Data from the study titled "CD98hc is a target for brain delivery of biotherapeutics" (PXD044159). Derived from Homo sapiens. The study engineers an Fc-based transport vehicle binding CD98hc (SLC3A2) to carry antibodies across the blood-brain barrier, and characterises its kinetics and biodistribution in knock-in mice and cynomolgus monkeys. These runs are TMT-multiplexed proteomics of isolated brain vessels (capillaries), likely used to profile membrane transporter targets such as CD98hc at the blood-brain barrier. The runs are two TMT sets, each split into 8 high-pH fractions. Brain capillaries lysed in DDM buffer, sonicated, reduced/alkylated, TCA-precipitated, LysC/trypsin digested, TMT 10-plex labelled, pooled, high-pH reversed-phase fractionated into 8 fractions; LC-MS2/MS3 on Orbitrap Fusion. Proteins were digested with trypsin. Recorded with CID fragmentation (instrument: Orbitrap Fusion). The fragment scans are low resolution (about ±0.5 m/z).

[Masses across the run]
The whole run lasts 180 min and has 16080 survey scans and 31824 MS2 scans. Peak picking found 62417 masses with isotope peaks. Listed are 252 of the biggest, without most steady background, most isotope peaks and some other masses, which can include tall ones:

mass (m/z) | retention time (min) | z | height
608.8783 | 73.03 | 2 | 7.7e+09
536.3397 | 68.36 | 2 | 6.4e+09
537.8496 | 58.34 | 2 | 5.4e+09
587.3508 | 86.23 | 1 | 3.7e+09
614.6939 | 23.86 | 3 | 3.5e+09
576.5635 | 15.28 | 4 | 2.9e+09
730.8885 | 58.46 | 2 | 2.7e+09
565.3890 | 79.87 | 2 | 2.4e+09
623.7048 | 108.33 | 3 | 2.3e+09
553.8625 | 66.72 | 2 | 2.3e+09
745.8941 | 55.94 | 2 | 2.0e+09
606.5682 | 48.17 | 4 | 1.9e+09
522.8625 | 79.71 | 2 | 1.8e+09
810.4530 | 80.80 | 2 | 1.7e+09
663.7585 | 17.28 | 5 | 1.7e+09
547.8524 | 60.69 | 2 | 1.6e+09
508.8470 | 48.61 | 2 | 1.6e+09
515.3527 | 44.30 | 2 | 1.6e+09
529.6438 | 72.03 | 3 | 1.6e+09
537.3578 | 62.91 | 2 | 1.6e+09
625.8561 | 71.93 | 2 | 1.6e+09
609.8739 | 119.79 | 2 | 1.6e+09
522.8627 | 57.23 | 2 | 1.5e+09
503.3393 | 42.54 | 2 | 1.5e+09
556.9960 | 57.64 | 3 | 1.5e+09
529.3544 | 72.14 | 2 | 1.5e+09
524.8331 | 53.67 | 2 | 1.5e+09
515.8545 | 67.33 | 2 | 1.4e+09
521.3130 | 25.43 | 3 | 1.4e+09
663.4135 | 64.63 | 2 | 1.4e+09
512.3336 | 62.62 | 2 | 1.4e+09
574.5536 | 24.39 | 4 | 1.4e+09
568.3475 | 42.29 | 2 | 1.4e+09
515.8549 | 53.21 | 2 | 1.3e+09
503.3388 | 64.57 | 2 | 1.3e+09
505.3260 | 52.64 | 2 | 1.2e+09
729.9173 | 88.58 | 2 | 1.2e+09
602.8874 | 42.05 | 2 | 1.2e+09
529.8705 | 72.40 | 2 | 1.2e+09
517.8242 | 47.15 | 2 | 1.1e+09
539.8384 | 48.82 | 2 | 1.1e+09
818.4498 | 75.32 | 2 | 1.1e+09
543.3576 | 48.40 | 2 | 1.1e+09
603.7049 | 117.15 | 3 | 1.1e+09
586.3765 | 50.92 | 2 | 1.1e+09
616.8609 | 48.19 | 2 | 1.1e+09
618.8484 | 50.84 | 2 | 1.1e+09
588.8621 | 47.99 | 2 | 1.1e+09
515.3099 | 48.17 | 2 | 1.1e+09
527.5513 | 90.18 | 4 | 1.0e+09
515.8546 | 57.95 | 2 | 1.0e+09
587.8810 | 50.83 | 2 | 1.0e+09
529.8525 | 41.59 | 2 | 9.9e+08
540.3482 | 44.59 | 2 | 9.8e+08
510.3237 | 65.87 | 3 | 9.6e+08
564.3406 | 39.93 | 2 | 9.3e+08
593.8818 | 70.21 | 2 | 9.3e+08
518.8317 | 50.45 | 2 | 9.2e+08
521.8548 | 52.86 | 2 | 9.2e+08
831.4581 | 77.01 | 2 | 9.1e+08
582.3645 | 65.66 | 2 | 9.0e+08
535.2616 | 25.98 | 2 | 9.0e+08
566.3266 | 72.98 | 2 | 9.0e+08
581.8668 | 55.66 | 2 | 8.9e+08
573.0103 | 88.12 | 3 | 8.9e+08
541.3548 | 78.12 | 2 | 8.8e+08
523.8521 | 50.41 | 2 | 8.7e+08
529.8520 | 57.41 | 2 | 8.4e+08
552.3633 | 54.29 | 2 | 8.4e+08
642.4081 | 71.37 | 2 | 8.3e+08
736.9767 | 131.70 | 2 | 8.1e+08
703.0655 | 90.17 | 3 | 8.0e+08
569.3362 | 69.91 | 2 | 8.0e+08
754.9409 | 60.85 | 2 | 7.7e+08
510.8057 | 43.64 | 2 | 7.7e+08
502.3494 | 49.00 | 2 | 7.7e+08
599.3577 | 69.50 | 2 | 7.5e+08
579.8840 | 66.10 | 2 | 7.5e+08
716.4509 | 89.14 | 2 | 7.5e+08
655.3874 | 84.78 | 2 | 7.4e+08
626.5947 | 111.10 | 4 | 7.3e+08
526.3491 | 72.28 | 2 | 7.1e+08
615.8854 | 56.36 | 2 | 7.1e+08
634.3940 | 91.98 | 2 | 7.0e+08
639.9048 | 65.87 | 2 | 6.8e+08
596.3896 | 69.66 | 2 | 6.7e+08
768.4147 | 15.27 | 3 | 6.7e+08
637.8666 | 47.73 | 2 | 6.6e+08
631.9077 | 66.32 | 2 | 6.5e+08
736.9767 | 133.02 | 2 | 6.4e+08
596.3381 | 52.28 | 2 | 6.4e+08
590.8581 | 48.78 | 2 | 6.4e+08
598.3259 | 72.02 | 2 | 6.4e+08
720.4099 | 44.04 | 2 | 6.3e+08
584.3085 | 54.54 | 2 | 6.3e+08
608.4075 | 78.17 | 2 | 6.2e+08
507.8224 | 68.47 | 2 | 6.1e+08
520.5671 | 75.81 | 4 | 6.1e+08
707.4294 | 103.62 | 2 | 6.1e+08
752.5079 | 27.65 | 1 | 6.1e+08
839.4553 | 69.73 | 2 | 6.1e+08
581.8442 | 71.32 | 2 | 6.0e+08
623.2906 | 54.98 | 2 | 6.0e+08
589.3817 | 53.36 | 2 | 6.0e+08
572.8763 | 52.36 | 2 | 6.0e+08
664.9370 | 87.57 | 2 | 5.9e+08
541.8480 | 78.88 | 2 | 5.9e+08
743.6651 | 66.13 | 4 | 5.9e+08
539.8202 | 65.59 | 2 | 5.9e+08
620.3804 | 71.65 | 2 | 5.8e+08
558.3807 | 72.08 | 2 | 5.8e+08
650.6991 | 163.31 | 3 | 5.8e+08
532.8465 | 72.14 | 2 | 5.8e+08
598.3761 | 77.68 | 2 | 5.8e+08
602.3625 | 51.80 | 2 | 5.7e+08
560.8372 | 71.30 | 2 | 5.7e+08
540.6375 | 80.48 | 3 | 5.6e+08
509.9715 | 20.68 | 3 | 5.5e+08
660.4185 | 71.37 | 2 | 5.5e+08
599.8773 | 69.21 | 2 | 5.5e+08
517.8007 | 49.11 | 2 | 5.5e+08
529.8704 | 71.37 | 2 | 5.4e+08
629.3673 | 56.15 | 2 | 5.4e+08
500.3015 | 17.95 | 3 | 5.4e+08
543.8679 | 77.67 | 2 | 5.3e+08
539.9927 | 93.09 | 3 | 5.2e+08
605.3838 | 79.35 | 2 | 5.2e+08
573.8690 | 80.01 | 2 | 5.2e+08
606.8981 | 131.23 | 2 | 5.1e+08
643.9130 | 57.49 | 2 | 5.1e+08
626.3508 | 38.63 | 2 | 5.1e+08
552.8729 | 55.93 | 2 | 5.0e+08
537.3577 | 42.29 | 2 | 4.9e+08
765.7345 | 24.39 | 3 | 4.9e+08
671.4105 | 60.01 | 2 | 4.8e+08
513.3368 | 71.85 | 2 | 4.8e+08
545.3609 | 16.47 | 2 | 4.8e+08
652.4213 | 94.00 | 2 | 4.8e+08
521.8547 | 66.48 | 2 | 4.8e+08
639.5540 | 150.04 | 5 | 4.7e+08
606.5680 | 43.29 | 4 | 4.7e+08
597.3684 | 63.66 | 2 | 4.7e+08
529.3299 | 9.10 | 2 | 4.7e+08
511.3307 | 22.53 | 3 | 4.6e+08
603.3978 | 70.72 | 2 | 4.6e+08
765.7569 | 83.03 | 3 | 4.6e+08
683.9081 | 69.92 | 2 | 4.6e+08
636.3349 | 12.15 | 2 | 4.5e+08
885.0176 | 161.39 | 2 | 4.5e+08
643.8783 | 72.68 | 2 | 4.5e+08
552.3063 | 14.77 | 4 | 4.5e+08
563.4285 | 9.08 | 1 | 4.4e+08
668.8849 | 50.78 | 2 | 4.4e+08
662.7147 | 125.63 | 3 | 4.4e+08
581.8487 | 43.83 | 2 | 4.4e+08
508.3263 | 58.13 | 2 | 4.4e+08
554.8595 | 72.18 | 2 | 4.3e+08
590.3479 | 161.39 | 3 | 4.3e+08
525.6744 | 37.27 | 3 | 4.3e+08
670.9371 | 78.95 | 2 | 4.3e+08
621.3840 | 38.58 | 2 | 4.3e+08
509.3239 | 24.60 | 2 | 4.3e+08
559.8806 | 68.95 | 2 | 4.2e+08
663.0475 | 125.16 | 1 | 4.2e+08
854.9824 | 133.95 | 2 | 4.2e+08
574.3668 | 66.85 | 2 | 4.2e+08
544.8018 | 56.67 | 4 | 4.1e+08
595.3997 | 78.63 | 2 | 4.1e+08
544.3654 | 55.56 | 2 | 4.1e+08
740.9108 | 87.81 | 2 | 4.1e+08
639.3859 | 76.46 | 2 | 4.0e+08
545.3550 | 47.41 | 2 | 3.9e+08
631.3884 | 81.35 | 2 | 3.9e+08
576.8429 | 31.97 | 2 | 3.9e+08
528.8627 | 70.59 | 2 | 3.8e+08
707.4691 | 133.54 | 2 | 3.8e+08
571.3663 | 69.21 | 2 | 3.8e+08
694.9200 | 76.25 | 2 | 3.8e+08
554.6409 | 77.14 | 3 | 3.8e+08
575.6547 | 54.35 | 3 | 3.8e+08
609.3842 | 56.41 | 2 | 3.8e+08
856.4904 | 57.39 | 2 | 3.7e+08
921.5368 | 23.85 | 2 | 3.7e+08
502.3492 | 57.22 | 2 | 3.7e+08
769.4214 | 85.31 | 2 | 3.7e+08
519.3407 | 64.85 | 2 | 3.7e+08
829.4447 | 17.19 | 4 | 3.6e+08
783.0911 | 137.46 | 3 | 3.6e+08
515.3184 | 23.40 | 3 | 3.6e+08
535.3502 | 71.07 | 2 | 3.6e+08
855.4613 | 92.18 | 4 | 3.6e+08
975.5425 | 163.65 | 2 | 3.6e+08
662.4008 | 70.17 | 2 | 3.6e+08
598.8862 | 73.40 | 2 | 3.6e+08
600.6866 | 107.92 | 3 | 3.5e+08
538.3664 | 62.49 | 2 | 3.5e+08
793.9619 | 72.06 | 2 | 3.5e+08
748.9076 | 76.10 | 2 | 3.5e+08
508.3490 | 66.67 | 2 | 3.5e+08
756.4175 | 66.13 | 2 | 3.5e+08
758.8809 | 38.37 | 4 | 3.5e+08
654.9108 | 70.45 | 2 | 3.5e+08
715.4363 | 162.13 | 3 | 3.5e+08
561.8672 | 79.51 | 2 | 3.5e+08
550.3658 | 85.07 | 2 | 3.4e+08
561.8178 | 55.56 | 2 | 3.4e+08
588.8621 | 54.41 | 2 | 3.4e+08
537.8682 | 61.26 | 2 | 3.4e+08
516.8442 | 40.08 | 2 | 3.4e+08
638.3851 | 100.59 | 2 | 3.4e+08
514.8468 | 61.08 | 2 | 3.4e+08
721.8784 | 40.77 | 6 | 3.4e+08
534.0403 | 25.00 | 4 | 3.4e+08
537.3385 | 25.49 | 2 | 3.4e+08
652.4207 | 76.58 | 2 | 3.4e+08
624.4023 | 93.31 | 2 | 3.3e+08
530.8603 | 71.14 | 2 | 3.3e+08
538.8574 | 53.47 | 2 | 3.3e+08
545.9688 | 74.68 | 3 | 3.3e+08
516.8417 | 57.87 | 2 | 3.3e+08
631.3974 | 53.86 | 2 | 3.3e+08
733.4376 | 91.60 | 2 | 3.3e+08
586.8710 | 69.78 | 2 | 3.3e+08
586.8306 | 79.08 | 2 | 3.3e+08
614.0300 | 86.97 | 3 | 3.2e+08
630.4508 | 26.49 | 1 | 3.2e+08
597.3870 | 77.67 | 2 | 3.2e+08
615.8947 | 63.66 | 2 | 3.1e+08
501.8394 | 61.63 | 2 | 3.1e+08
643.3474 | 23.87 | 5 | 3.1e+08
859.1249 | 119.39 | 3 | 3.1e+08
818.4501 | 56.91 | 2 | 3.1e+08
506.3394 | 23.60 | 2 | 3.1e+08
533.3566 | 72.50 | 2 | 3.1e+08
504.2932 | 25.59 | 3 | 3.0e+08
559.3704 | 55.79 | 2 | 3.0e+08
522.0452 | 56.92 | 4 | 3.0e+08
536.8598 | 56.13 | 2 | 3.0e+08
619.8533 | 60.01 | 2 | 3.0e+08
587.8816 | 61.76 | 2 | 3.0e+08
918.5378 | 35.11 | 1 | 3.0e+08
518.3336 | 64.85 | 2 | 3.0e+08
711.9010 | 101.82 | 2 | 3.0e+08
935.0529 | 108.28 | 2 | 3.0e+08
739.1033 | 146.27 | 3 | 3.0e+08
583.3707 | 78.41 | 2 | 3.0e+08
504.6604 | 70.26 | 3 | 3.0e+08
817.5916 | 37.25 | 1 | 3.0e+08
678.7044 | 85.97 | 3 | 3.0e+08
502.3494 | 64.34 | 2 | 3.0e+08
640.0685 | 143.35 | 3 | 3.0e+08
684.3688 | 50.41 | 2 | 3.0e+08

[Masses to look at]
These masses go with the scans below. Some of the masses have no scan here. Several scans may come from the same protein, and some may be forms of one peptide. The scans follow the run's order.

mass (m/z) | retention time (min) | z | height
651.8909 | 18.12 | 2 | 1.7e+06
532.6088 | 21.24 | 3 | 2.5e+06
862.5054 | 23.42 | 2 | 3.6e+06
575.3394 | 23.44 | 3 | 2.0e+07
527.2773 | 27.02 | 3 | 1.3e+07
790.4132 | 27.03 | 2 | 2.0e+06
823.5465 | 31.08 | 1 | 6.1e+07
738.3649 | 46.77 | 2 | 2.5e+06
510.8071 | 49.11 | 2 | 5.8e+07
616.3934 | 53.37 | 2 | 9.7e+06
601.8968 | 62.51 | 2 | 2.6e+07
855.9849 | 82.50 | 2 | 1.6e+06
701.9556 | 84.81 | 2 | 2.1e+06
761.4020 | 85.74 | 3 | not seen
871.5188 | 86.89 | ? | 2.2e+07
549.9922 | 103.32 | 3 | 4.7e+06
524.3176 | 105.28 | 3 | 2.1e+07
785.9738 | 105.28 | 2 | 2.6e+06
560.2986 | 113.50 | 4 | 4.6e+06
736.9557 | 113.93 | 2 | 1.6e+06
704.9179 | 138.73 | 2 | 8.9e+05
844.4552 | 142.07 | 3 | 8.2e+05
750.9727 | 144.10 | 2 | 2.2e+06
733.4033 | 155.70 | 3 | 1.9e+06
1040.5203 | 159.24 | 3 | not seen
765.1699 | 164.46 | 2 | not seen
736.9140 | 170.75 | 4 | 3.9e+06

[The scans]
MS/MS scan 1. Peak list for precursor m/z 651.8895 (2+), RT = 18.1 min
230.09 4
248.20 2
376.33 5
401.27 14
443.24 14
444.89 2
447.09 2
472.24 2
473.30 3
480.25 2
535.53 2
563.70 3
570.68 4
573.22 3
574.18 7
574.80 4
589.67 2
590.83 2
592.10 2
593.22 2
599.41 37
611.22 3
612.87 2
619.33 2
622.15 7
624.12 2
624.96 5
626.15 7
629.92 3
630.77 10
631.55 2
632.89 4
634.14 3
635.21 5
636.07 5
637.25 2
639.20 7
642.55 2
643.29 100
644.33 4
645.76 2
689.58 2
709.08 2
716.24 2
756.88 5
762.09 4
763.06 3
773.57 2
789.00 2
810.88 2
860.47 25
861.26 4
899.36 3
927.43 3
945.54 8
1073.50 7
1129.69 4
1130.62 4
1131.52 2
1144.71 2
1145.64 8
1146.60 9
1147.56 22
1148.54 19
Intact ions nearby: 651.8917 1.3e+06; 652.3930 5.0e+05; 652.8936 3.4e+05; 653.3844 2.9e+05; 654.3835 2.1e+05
Ion assignments: 643.29 prec-H2O(2+), 860.47 y6, 443.24 b2, 376.33 y1, 927.43 b7
Best match: (+229.16)-GRPGQMAK(+229.16), high
Source protein: Unconventional myosin-Va (MYO5A, Q9Y4I1)

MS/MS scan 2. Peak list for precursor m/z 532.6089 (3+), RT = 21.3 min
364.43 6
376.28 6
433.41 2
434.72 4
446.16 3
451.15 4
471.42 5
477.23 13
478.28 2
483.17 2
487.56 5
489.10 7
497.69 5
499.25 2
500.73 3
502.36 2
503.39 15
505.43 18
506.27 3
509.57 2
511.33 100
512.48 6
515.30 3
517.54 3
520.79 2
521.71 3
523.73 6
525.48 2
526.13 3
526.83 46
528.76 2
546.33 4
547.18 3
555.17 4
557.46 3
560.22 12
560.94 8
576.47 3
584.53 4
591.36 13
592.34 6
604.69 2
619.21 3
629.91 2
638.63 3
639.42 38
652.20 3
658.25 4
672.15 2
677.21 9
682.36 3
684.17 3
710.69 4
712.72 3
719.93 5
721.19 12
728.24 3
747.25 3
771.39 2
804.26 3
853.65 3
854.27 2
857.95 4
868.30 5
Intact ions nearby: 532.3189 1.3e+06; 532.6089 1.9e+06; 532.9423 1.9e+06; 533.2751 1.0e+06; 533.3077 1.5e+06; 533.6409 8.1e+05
Ion assignments: 526.83 prec-H2O(3+), 505.43 b2, 503.39 b6(2+), 477.23 y2 or a2, 591.36 y3, 560.22 b7(2+), 376.28 y1, 592.34 y3+i, 868.30 b5, 506.27 b2+i
Best match: (+229.16)-QM(+15.99)MTMHNTK(+229.16), low; alternatively (+229.16)-QMMTM(+15.99)HNTK(+229.16), very low; alternatively (+229.16)-QMM(+15.99)TMHNTK(+229.16), very low
These differ only in where the modification sits.
Source protein: ATP synthase F(0) complex subunit a (MT-ATP6, P00846)

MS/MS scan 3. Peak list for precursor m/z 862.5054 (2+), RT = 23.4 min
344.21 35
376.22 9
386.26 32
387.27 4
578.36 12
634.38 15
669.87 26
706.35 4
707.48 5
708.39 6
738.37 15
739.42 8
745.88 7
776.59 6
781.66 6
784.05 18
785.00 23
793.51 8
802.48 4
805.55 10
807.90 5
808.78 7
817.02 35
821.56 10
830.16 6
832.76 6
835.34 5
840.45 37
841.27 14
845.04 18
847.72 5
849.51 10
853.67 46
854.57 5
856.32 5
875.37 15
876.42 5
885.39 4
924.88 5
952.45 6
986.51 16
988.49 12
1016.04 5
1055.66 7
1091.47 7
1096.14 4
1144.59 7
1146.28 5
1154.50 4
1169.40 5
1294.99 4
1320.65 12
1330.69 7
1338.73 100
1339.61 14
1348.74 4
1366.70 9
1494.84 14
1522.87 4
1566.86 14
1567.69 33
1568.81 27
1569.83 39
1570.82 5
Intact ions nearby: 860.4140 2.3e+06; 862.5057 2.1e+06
Ion assignments: 1338.73 y10, 853.67 prec-H2O(2+), 386.26 b1, 669.87 y10(2+), 986.51 b7, 738.37 y4, 875.37 y5, 1339.61 y10+i, 578.36 y3, 1320.65 y10-H2O, 988.49 y6, 821.56 a6, 849.51 b6, 376.22 y1, 739.42 y4+i, 1330.69 b10-H2O, 1144.59 y8, 708.39 a5, 876.42 y5+i, 1348.74 b10, 387.27 b1+i
Best match: (+229.16)-RPPGVLHC(+57.02)TTK(+229.16), very high
Source protein: 2',3'-cyclic-nucleotide 3'-phosphodiesterase (CNP, P09543)

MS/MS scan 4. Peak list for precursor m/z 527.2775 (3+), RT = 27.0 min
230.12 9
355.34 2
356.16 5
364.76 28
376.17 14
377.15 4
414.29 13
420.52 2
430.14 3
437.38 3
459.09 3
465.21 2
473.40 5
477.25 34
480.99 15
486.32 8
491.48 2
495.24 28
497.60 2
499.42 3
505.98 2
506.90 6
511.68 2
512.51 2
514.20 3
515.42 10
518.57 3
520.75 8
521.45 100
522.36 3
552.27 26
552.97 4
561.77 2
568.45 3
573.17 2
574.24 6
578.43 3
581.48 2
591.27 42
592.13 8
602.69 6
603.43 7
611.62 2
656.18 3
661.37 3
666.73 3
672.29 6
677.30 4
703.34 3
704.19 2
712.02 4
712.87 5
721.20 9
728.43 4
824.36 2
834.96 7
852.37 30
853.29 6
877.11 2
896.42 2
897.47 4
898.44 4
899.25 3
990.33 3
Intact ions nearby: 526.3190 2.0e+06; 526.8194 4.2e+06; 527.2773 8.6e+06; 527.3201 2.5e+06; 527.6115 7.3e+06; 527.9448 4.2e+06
Ion assignments: 521.45 prec-H2O(3+), 591.27 y3, 477.25 y2, 852.37 b5, 495.24 b6(2+), 364.76 y4(2+) or y7(3+), 552.27 b7(2+), 480.99 y6(2+), 376.17 y1, 721.20 b4, 592.13 y3+i, 574.24 y3-NH3, 853.29 b5+i, 377.15 y1+i, 728.43 y4, 430.14 y5(2+)
Best match: (+229.16)-QMMTMHNTK(+229.16), very high
Source protein: ATP synthase F(0) complex subunit a (MT-ATP6, P00846)

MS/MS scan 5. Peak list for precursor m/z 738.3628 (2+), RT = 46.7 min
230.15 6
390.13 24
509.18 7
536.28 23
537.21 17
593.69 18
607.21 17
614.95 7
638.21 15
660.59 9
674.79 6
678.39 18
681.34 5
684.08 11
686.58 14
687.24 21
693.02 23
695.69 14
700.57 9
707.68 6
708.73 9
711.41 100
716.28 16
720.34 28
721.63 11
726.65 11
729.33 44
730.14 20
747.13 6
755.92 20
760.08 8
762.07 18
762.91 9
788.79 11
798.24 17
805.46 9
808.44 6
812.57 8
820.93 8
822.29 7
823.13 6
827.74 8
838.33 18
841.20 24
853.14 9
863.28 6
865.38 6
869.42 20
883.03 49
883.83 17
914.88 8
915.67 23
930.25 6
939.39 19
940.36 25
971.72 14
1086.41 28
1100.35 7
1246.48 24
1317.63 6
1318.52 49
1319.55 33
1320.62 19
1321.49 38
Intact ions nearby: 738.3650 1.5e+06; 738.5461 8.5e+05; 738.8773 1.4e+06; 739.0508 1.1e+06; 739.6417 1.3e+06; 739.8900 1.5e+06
Ion assignments: 729.33 prec-H2O(2+), 1086.41 y7, 940.36 b6, 390.13 b1, 536.28 y2, 869.42 b5, 939.39 y6, 678.39 y4, 838.33 y5, 537.21 b2, 607.21 y3, 798.24 b4, 638.21 b3, 509.18 a2, 1100.35 b7
Best match: (+229.16)-C(+57.02)FTC(+57.02)AAC(+57.02)K(+229.16), very high
Source protein: PDZ and LIM domain protein 7 (PDLIM7, Q9NR12)

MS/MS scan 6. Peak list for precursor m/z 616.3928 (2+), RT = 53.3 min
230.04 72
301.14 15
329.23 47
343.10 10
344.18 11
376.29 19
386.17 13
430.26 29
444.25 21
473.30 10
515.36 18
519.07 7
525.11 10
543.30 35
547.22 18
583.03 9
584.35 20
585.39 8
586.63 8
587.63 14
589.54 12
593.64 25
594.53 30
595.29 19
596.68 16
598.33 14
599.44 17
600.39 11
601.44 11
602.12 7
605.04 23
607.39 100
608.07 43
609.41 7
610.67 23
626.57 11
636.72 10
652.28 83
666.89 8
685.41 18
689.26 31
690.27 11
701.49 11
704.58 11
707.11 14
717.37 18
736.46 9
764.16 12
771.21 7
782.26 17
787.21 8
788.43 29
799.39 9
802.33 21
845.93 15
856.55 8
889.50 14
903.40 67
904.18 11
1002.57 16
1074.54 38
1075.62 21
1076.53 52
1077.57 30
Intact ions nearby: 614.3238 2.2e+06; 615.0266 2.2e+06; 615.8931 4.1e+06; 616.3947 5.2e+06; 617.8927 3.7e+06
Ion assignments: 607.39 prec-H2O(2+), 903.40 y7, 329.23 b1, 543.30 b3, 689.26 y5, 430.26 b2, 802.33 y6, 376.29 y1, 685.41 b5, 515.36 a3, 547.22 y3, 301.14 a1, 690.27 y5+i, 799.39 b6, 856.55 b7
Best match: (+229.16)-VTLAANGK(+229.16), very high
Source protein: Excitatory amino acid transporter 2 (SLC1A2, P43004)

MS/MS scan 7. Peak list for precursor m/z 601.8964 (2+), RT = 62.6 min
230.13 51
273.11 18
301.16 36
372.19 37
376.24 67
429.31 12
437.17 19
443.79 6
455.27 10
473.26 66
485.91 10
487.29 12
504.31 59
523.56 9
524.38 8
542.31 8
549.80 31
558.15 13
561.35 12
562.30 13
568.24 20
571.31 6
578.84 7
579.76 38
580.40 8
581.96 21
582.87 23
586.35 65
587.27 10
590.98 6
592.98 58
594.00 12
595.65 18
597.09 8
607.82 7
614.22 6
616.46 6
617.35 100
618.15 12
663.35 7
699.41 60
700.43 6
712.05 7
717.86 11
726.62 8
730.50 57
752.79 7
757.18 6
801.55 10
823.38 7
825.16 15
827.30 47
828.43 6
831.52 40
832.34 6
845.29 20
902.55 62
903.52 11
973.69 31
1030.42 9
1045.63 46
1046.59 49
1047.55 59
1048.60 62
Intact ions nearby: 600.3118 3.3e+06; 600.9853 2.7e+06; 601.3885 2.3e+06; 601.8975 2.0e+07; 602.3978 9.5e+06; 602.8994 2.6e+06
Ion assignments: 617.35 y3, 376.24 y1, 473.26 b3, 586.35 b4, 902.55 y6, 699.41 b5, 504.31 y2, 592.98 prec-H2O(2+), 730.50 y4, 831.52 y5, 372.19 b2, 301.16 b1, 568.24 b4-H2O, 273.11 a1, 487.29 y2-NH3, 903.52 y6+i, 455.27 b3-H2O, 587.27 b4+i, 700.43 b5+i, 832.34 y5+i
Best match: (+229.16)-AATIIQK(+229.16), very high
Source protein: Unconventional myosin-Va (MYO5A, Q9Y4I1)

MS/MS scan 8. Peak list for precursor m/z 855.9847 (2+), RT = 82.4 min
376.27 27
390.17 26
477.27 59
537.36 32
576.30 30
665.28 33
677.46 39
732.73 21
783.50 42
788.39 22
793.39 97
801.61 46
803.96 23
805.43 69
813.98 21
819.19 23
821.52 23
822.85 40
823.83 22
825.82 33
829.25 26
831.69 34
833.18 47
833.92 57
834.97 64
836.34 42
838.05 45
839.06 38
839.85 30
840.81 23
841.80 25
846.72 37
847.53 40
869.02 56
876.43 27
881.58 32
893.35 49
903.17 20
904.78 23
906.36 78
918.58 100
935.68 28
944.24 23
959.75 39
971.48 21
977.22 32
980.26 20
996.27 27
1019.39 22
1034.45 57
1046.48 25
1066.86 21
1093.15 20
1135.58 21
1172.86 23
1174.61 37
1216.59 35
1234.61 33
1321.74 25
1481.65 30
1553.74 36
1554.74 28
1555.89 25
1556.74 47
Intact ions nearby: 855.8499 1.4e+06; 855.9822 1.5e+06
Ion assignments: 918.58 y6, 793.39 b4, 906.36 b5, 805.43 y5, 477.27 y2, 1034.45 b6, 677.46 y4, 846.72 prec-H2O(2+), 1174.61 y8, 1216.59 b8-H2O, 1234.61 b8, 665.28 b3, 537.36 b2, 576.30 y3, 376.27 y1, 390.17 b1, 1321.74 y9, 1046.48 y7, 788.39 y5-NH3, 1135.58 b7
Best match: (+229.16)-C(+57.02)FQQIQTVTK(+229.16), very high
Source protein: Excitatory amino acid transporter 2 (SLC1A2, P43004)

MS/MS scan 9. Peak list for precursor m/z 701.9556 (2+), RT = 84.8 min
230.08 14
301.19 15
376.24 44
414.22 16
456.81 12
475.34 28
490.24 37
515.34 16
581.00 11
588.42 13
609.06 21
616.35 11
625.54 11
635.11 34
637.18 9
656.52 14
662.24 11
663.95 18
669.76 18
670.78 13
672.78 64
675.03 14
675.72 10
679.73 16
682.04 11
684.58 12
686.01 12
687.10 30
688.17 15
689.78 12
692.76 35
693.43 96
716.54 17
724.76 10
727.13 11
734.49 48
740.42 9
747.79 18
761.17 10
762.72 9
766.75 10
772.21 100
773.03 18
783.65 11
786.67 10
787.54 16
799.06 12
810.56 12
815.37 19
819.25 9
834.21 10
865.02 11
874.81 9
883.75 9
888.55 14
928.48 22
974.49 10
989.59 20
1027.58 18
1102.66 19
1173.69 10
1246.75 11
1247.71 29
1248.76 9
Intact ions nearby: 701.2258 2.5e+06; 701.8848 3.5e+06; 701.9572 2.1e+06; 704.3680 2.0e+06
Ion assignments: 376.24 y1, 692.76 prec-H2O(2+), 475.34 y2, 928.48 b7, 989.59 y7, 1102.66 y8, 815.37 b6, 1027.58 b8, 716.54 y4, 515.34 b3, 787.54 y5, 414.22 b2, 301.19 b1, 888.55 y6, 588.42 y3, 616.35 b4
Best match: (+229.16)-ALTTAQIVK(+229.16), very high
Source protein: Unconventional myosin-Va (MYO5A, Q9Y4I1)

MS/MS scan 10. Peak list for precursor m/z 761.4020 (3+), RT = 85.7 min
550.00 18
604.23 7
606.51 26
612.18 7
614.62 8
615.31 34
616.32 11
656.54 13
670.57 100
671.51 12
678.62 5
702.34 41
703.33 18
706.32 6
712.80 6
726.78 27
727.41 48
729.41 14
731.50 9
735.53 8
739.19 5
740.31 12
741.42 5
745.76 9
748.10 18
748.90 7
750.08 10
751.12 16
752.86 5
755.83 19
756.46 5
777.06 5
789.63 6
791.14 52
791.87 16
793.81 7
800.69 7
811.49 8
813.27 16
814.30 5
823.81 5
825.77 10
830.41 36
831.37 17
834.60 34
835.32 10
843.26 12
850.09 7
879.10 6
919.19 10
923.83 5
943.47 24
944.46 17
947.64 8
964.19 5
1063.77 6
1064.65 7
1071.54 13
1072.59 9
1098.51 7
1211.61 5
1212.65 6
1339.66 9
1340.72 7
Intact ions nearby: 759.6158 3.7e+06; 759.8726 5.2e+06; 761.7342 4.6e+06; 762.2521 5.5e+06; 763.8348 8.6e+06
Ion assignments: 670.57 b9(2+), 791.14 b11(2+), 702.34 y7, 830.41 y8, 834.60 b12(2+), 615.31 y6, 726.78 b10(2+), 606.51 b8(2+), 943.47 y9, 550.00 b7(2+), 703.33 y7+i, 944.46 y9+i, 831.37 y8+i, 1071.54 y10, 616.32 y6+i, 1072.59 y10+i, 1339.66 b9, 1098.51 b7, 1340.72 b9+i, 1211.61 b8
Best match: (+229.16)-SRPYMAYLQIQSPAGQSR, high
Source protein: Cathepsin G (CTSG, P08311)

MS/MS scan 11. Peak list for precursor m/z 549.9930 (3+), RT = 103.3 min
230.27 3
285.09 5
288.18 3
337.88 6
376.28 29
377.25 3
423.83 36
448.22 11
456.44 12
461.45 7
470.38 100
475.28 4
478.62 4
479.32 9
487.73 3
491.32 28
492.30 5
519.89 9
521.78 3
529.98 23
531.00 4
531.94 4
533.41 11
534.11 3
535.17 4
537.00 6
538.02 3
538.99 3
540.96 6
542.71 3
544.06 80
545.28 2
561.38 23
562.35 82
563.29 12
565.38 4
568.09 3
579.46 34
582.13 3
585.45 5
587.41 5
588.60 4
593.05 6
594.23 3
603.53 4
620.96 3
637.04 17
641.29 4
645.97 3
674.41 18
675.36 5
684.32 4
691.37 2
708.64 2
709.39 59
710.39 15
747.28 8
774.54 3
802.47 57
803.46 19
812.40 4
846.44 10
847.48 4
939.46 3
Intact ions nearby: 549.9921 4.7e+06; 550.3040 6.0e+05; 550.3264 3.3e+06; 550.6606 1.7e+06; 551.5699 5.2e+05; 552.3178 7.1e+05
Ion assignments: 470.38 b6(2+), 562.35 y3, 709.39 y4, 802.47 b5, 423.83 y5(2+), 579.46 b8(2+), 376.28 y1, 491.32 y2, 561.38 b3, 803.46 b5+i, 674.41 b4 or y9(2+), 637.04 b9(2+), 710.39 y4+i, 563.29 y3+i, 533.41 a3, 448.22 b2, 846.44 y5, 492.30 y2+i, 847.48 y5+i, 377.25 y1+i, 939.46 b6, 487.73 y6(2+), 691.37 y4-H2O
Best match: (+229.16)-AFIIQHFADK(+229.16), very high
Source protein: Unconventional myosin-Va (MYO5A, Q9Y4I1)

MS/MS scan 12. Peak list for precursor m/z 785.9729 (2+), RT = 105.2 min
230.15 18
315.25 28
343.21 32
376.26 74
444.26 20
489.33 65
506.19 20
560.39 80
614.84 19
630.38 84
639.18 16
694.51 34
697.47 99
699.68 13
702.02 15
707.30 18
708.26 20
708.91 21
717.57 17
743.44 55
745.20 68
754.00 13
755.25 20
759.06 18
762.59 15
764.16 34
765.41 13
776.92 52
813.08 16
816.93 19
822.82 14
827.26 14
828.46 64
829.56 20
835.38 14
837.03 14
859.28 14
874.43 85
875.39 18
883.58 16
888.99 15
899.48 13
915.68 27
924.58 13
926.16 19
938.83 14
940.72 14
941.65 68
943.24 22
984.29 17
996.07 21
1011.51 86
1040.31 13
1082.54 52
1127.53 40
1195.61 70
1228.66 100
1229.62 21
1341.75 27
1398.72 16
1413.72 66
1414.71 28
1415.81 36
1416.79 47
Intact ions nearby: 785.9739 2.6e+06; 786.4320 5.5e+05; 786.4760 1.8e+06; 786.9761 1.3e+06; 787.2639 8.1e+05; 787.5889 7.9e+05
Ion assignments: 1228.66 y9, 697.47 y4, 1011.51 b7, 874.43 b6, 630.38 b4, 560.39 y3, 376.26 y1, 1195.61 b9, 941.65 y6, 489.33 y2, 828.46 y5, 743.44 b5, 1082.54 b8, 776.92 prec-H2O(2+), 1127.53 y8, 343.21 b1, 315.25 a1, 1229.62 y9+i, 829.56 y5+i, 444.26 b2, 614.84 y9(2+), 875.39 b6+i
Best match: (+229.16)-ITGEIMHALK(+229.16), very high
Source protein: PDZ and LIM domain protein 7 (PDLIM7, Q9NR12)

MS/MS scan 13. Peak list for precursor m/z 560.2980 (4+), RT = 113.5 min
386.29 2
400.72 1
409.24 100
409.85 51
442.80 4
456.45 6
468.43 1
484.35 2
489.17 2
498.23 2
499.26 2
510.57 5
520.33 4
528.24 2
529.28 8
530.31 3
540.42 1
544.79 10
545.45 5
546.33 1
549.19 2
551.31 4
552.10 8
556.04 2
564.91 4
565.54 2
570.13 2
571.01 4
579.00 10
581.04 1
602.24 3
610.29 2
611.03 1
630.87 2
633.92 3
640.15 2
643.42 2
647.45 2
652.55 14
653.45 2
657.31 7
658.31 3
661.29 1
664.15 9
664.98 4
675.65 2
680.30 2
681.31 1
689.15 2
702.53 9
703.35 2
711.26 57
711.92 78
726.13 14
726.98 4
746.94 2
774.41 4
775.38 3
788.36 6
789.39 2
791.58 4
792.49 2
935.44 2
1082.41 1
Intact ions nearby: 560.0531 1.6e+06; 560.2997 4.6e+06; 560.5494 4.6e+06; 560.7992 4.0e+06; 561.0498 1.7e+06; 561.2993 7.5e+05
Ion assignments: 409.24 y6(2+), 711.26 b10(2+), 652.55 y10(2+), 726.13 y11(2+), 579.00 y9(2+), 702.53 b10-H2O(2+), 529.28 b3, 657.31 b4, 788.36 b5, 791.58 y12(2+), 530.31 b3+i, 658.31 b4+i, 498.23 y4, 610.29 b8(2+), 789.39 b5+i
Best match: (+229.16)-IADQMFFHSDYRPLIR, very high
Source protein: PH-interacting protein (PHIP, Q8WWQ0)

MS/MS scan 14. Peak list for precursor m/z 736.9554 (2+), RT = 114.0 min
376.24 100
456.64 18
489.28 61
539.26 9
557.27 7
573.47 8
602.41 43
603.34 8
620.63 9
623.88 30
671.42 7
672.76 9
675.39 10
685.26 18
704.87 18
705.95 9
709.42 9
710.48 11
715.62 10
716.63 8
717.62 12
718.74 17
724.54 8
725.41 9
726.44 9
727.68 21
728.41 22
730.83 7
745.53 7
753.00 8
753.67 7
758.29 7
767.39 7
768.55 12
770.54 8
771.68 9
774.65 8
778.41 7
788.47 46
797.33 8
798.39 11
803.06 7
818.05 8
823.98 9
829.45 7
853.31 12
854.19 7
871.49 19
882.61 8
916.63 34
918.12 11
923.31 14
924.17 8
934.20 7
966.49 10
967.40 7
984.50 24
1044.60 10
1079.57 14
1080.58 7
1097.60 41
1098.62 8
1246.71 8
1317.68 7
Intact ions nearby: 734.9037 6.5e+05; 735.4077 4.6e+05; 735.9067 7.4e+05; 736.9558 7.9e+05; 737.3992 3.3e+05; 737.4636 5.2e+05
Ion assignments: 376.24 y1, 489.28 y2, 788.47 y4, 602.41 y3, 1097.60 b9, 916.63 y5, 623.88 y8(2+), 984.50 b8, 871.49 b7, 685.26 b6, 1079.57 b9-H2O, 966.49 b8-H2O, 1044.60 y6, 539.26 b5-H2O, 603.34 y3+i, 1098.62 b9+i, 770.54 y4-H2O, 573.47 y7(2+), 1246.71 y8, 671.42 y9-H2O(2+), 557.27 b5
Best match: LITTQQWLIK(+229.16), very high
Source protein: ATP synthase F(0) complex subunit a (MT-ATP6, P00846)

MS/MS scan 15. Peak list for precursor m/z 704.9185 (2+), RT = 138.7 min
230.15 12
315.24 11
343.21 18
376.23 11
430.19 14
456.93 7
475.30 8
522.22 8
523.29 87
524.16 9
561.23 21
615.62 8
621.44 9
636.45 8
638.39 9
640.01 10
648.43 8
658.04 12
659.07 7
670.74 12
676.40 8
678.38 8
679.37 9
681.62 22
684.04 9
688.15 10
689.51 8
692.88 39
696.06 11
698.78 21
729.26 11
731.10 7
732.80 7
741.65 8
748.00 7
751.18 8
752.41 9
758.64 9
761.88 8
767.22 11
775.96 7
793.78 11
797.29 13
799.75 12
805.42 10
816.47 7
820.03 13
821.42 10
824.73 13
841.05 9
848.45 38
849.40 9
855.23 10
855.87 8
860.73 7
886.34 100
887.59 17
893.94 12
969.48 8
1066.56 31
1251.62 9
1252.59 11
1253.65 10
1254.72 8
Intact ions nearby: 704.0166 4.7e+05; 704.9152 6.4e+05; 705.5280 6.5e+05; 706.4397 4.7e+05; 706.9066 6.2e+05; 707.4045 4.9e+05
Ion assignments: 886.34 b6, 523.29 y2, 848.45 y5, 1066.56 y7, 561.23 b3, 343.21 b1, 430.19 b2, 696.06 prec-H2O(2+), 376.23 y1, 315.24 a1, 638.39 y3, 849.40 y5+i, 524.16 y2+i
Best match: (+229.16)-ISMPLDFK(+229.16), very high
Source protein: Mitogen-activated protein kinase kinase kinase 11 (MAP3K11, Q16584)

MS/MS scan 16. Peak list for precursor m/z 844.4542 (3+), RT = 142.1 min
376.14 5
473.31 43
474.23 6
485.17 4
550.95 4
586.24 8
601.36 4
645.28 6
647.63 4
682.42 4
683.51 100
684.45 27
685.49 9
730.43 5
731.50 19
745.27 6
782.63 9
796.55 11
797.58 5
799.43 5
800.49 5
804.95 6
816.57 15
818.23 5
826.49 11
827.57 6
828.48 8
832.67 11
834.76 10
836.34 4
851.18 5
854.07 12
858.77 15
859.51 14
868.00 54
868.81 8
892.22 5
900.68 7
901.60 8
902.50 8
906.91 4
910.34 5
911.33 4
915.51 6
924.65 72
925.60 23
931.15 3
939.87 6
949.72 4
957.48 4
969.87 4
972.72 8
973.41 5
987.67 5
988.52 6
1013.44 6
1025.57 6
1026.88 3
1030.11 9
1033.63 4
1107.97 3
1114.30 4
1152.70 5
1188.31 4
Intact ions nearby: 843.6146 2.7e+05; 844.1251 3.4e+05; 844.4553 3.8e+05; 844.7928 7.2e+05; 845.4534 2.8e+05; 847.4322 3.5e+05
Ion assignments: 683.51 y4, 924.65 b13(2+), 868.00 b12(2+), 473.31 y2, 684.45 y4+i, 858.77 b12-H2O(2+), 796.55 y5, 586.24 b3 or y3, 474.23 y2+i, 987.67 b6, 797.58 y5+i, 376.14 y1
Best match: (+229.16)-IQDWQSMYQSTHIPIPK(+229.16) with an M+1 precursor, moderate; alternatively (+229.16)-IQDWQSMYQ(+0.98)STHIPIPK(+229.16), very low
A deamidated peptide is hard to tell from a heavier isotope of the unmodified one.
Source protein: WASH complex subunit 5 (WASHC5, Q12768), if the peptide is right

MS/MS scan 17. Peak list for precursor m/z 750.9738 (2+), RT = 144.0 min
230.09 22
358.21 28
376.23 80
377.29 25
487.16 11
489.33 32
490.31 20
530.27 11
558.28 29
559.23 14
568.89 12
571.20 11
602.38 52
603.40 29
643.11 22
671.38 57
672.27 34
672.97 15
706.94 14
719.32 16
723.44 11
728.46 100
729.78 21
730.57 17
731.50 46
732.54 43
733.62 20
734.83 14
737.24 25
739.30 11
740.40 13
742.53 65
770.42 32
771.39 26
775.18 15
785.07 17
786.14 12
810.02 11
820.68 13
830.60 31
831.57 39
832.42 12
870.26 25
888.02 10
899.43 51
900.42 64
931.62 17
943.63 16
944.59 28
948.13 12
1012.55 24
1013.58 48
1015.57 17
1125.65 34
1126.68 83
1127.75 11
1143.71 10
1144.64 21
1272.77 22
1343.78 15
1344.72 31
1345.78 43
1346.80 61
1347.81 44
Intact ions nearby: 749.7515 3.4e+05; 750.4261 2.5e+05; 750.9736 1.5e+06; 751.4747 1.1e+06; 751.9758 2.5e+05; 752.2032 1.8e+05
Ion assignments: 376.23 y1, 900.42 y6, 602.38 y3, 899.43 b6, 1013.58 y7, 1125.65 b8, 489.33 y2, 358.21 y1-H2O or y4(2+), 377.29 y1+i, 1012.55 b7
Best match: (+229.16)-EELANLLIK(+229.16), very high
Source protein: NACHT, LRR and PYD domains-containing protein 4 (NLRP4, Q96MN2)

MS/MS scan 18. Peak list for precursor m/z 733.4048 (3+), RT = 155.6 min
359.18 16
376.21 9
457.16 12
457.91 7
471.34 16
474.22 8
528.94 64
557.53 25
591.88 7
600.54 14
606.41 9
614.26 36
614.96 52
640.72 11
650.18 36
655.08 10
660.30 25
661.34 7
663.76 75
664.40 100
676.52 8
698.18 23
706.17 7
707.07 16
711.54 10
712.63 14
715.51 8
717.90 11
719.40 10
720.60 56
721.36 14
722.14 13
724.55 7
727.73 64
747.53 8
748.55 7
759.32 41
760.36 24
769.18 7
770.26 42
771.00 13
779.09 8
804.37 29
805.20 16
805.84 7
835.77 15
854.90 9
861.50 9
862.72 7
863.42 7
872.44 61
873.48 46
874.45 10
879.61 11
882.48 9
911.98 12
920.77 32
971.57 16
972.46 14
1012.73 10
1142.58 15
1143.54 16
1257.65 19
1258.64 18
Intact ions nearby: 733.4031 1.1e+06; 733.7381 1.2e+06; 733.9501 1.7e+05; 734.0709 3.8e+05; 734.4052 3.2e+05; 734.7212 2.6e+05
Ion assignments: 663.76 b11(2+), 727.73 prec-H2O(3+), 528.94 b8(2+), 872.44 y7, 720.60 b12(2+), 770.26 b13(2+), 759.32 y6, 614.26 b10(2+), 920.77 b15(2+), 804.37 b6, 660.30 y5, 557.53 b9(2+), 760.36 y6+i, 698.18 y12(2+), 1257.65 y11, 1258.64 y11+i, 971.57 y8, 805.20 b6+i, 471.34 b7(2+), 359.18 y3, 1142.58 y10, 457.16 y4-NH3, 711.54 b12-H2O(2+), 1012.73 b17(2+), 719.40 a5, 747.53 b5, 474.22 y4, 676.52 b4, 661.34 y5+i, 805.84 y15(2+), 863.42 b14(2+)
Best match: (+229.16)-VLFSAGHDGNVIVWDLAR, very high
Source protein: PH-interacting protein (PHIP, Q8WWQ0)

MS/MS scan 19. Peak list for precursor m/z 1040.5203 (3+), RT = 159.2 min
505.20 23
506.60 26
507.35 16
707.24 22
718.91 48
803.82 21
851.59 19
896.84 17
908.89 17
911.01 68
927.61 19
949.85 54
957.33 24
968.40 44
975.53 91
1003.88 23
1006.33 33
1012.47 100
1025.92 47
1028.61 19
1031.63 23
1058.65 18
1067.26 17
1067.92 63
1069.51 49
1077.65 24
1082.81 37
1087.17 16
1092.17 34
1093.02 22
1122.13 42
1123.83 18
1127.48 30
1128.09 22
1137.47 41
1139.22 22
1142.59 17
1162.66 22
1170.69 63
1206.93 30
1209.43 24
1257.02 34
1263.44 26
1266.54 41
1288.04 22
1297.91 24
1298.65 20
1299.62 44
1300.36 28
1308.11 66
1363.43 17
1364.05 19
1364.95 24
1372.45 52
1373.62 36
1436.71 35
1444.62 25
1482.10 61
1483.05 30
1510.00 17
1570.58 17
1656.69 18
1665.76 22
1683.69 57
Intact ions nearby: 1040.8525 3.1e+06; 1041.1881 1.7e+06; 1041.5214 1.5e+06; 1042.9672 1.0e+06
Ion assignments: 975.53 b15(2+), 911.01 b14(2+), 1308.11 y21(2+), 1170.69 y8, 1683.69 b13, 1372.45 b22(2+) or y22(2+), 1069.51 y7, 718.91 y10(2+), 1025.92 b16(2+), 968.40 y6, 1299.62 y9, 1266.54 b9, 1137.47 b8, 1436.71 y10, 1006.33 b7, 1206.93 b19(2+) or y19-H2O(2+), 505.20 b2, 707.24 y4, 1665.76 b13-H2O, 803.82 y12(2+), 927.61 y14(2+), 1142.59 y18(2+), 1570.58 b12, 507.35 y2
Best match: (+229.16)-FQPSFLGMESC(+57.02)GIHETTFNSIMK(+229.16), very high
Source protein: Actin, cytoplasmic 2 (ACTG1, P63261) (or a close relative)

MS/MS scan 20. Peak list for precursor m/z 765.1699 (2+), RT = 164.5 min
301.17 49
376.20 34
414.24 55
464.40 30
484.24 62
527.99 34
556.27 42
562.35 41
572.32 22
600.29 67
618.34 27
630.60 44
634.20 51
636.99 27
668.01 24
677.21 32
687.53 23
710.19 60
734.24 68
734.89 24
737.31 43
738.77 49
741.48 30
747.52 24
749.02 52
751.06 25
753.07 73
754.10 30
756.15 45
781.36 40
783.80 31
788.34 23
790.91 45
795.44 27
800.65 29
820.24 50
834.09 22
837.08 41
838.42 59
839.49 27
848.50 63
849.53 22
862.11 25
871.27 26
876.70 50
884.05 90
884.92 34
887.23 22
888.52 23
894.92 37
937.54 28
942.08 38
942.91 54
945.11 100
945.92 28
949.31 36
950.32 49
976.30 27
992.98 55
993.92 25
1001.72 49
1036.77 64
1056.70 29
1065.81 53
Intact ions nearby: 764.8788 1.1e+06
Ion assignments: nothing assigned
Best match: unassigned

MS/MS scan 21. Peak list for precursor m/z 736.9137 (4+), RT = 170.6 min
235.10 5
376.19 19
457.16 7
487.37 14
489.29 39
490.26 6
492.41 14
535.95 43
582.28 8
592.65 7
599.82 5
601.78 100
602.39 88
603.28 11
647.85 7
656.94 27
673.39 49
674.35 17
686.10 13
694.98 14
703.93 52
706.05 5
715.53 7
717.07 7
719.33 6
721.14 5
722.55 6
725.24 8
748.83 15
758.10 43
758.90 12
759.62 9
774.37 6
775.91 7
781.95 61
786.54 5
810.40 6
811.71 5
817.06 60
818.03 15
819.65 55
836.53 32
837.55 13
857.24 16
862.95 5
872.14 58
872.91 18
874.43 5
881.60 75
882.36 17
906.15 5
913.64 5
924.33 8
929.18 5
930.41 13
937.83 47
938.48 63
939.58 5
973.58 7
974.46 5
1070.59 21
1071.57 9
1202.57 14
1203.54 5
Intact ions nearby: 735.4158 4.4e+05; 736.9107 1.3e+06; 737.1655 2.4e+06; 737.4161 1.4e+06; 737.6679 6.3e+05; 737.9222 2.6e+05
Ion assignments: 601.78 b9(2+), 602.39 y3, 881.60 b14(2+), 938.48 b15(2+), 781.95 b19(3+), 817.06 b13(2+), 872.14 y13(2+), 819.65 b20(3+), 703.93 b17(3+), 673.39 y4, 535.95 y7(2+), 758.10 b18(3+), 489.29 y2, 836.53 y5, 656.94 y9(2+), 1070.59 y7, 376.19 y1, 674.35 y4+i, 857.24 b21(3+), 1202.57 b9, 487.37 y6(2+), 686.10 b11(2+), 837.55 y5+i, 603.28 y3+i, 1071.57 y7+i, 759.62 b12(2+), 973.58 y6, 490.26 y2+i, 862.95 y13-H2O(2+), 1203.54 b9+i, 974.46 y6+i
Best match: (+229.16)-GSRPLLSFDPAFDELPHYALLK(+229.16), very high
Source protein: Ribosome biogenesis protein BRX1 homolog (BRIX1, Q8TDN6)

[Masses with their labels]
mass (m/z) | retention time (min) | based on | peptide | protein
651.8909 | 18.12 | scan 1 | (+229.16)-GRPGQMAK(+229.16) | MYO5A
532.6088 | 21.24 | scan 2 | (+229.16)-QM(+15.99)MTMHNTK(+229.16) (site uncertain) | MT-ATP6
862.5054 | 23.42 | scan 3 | (+229.16)-RPPGVLHC(+57.02)TTK(+229.16) | CNP
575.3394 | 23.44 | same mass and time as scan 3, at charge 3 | (+229.16)-RPPGVLHC(+57.02)TTK(+229.16) | CNP
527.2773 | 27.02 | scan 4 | (+229.16)-QMMTMHNTK(+229.16) | MT-ATP6
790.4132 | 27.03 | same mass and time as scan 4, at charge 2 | (+229.16)-QMMTMHNTK(+229.16) | MT-ATP6
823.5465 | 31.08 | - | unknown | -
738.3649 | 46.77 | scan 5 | (+229.16)-C(+57.02)FTC(+57.02)AAC(+57.02)K(+229.16) | PDLIM7
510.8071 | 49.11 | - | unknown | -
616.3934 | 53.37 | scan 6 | (+229.16)-VTLAANGK(+229.16) | SLC1A2
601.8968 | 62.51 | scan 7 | (+229.16)-AATIIQK(+229.16) | MYO5A
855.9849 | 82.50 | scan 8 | (+229.16)-C(+57.02)FQQIQTVTK(+229.16) | SLC1A2
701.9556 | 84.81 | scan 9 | (+229.16)-ALTTAQIVK(+229.16) | MYO5A
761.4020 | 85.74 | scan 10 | (+229.16)-SRPYMAYLQIQSPAGQSR | CTSG
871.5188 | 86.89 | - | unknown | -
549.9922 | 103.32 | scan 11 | (+229.16)-AFIIQHFADK(+229.16) | MYO5A
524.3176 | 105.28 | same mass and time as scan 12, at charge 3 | (+229.16)-ITGEIMHALK(+229.16) | PDLIM7
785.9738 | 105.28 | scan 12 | (+229.16)-ITGEIMHALK(+229.16) | PDLIM7
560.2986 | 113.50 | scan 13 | (+229.16)-IADQMFFHSDYRPLIR | PHIP
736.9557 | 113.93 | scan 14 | LITTQQWLIK(+229.16) | MT-ATP6
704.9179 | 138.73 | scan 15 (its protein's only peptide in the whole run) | (+229.16)-ISMPLDFK(+229.16) | MAP3K11 (rests on one peptide)
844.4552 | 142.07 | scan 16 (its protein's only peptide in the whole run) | (+229.16)-IQDWQSMYQSTHIPIPK(+229.16) with an M+1 precursor (uncertain) | WASHC5, if the peptide is right (rests on one peptide)
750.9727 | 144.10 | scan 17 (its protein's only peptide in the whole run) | (+229.16)-EELANLLIK(+229.16) | NLRP4 (rests on one peptide)
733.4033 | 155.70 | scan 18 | (+229.16)-VLFSAGHDGNVIVWDLAR | PHIP
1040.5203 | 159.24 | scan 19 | (+229.16)-FQPSFLGMESC(+57.02)GIHETTFNSIMK(+229.16) | ACTG1 (or a close relative)
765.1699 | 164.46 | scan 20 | unknown | -
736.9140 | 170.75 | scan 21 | (+229.16)-GSRPLLSFDPAFDELPHYALLK(+229.16) | BRIX1

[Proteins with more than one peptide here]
- Scans 1, 7, 9 and 11: 4 peptides of Unconventional myosin-Va (MYO5A, Q9Y4I1). These scans cover residues 547-556, 622-629, 817-823 and 1773-1781 of its 1855 residues.
- Scans 2, 4 and 14: 2 peptides of ATP synthase F(0) complex subunit a (MT-ATP6, P00846). These scans cover residues 42-51 and 56-64 of its 226 residues.
- Scans 5 and 12: 2 peptides of PDZ and LIM domain protein 7 (PDLIM7, Q9NR12). These scans cover residues 348-357 and 364-371 of its 457 residues.
- Scans 6 and 8: 2 peptides of Excitatory amino acid transporter 2 (SLC1A2, P43004). These scans cover residues 184-193 and 552-559 of its 574 residues.
- Scans 13 and 18: 2 peptides of PH-interacting protein (PHIP, Q8WWQ0). These scans cover residues 481-498 and 552-567 of its 1821 residues.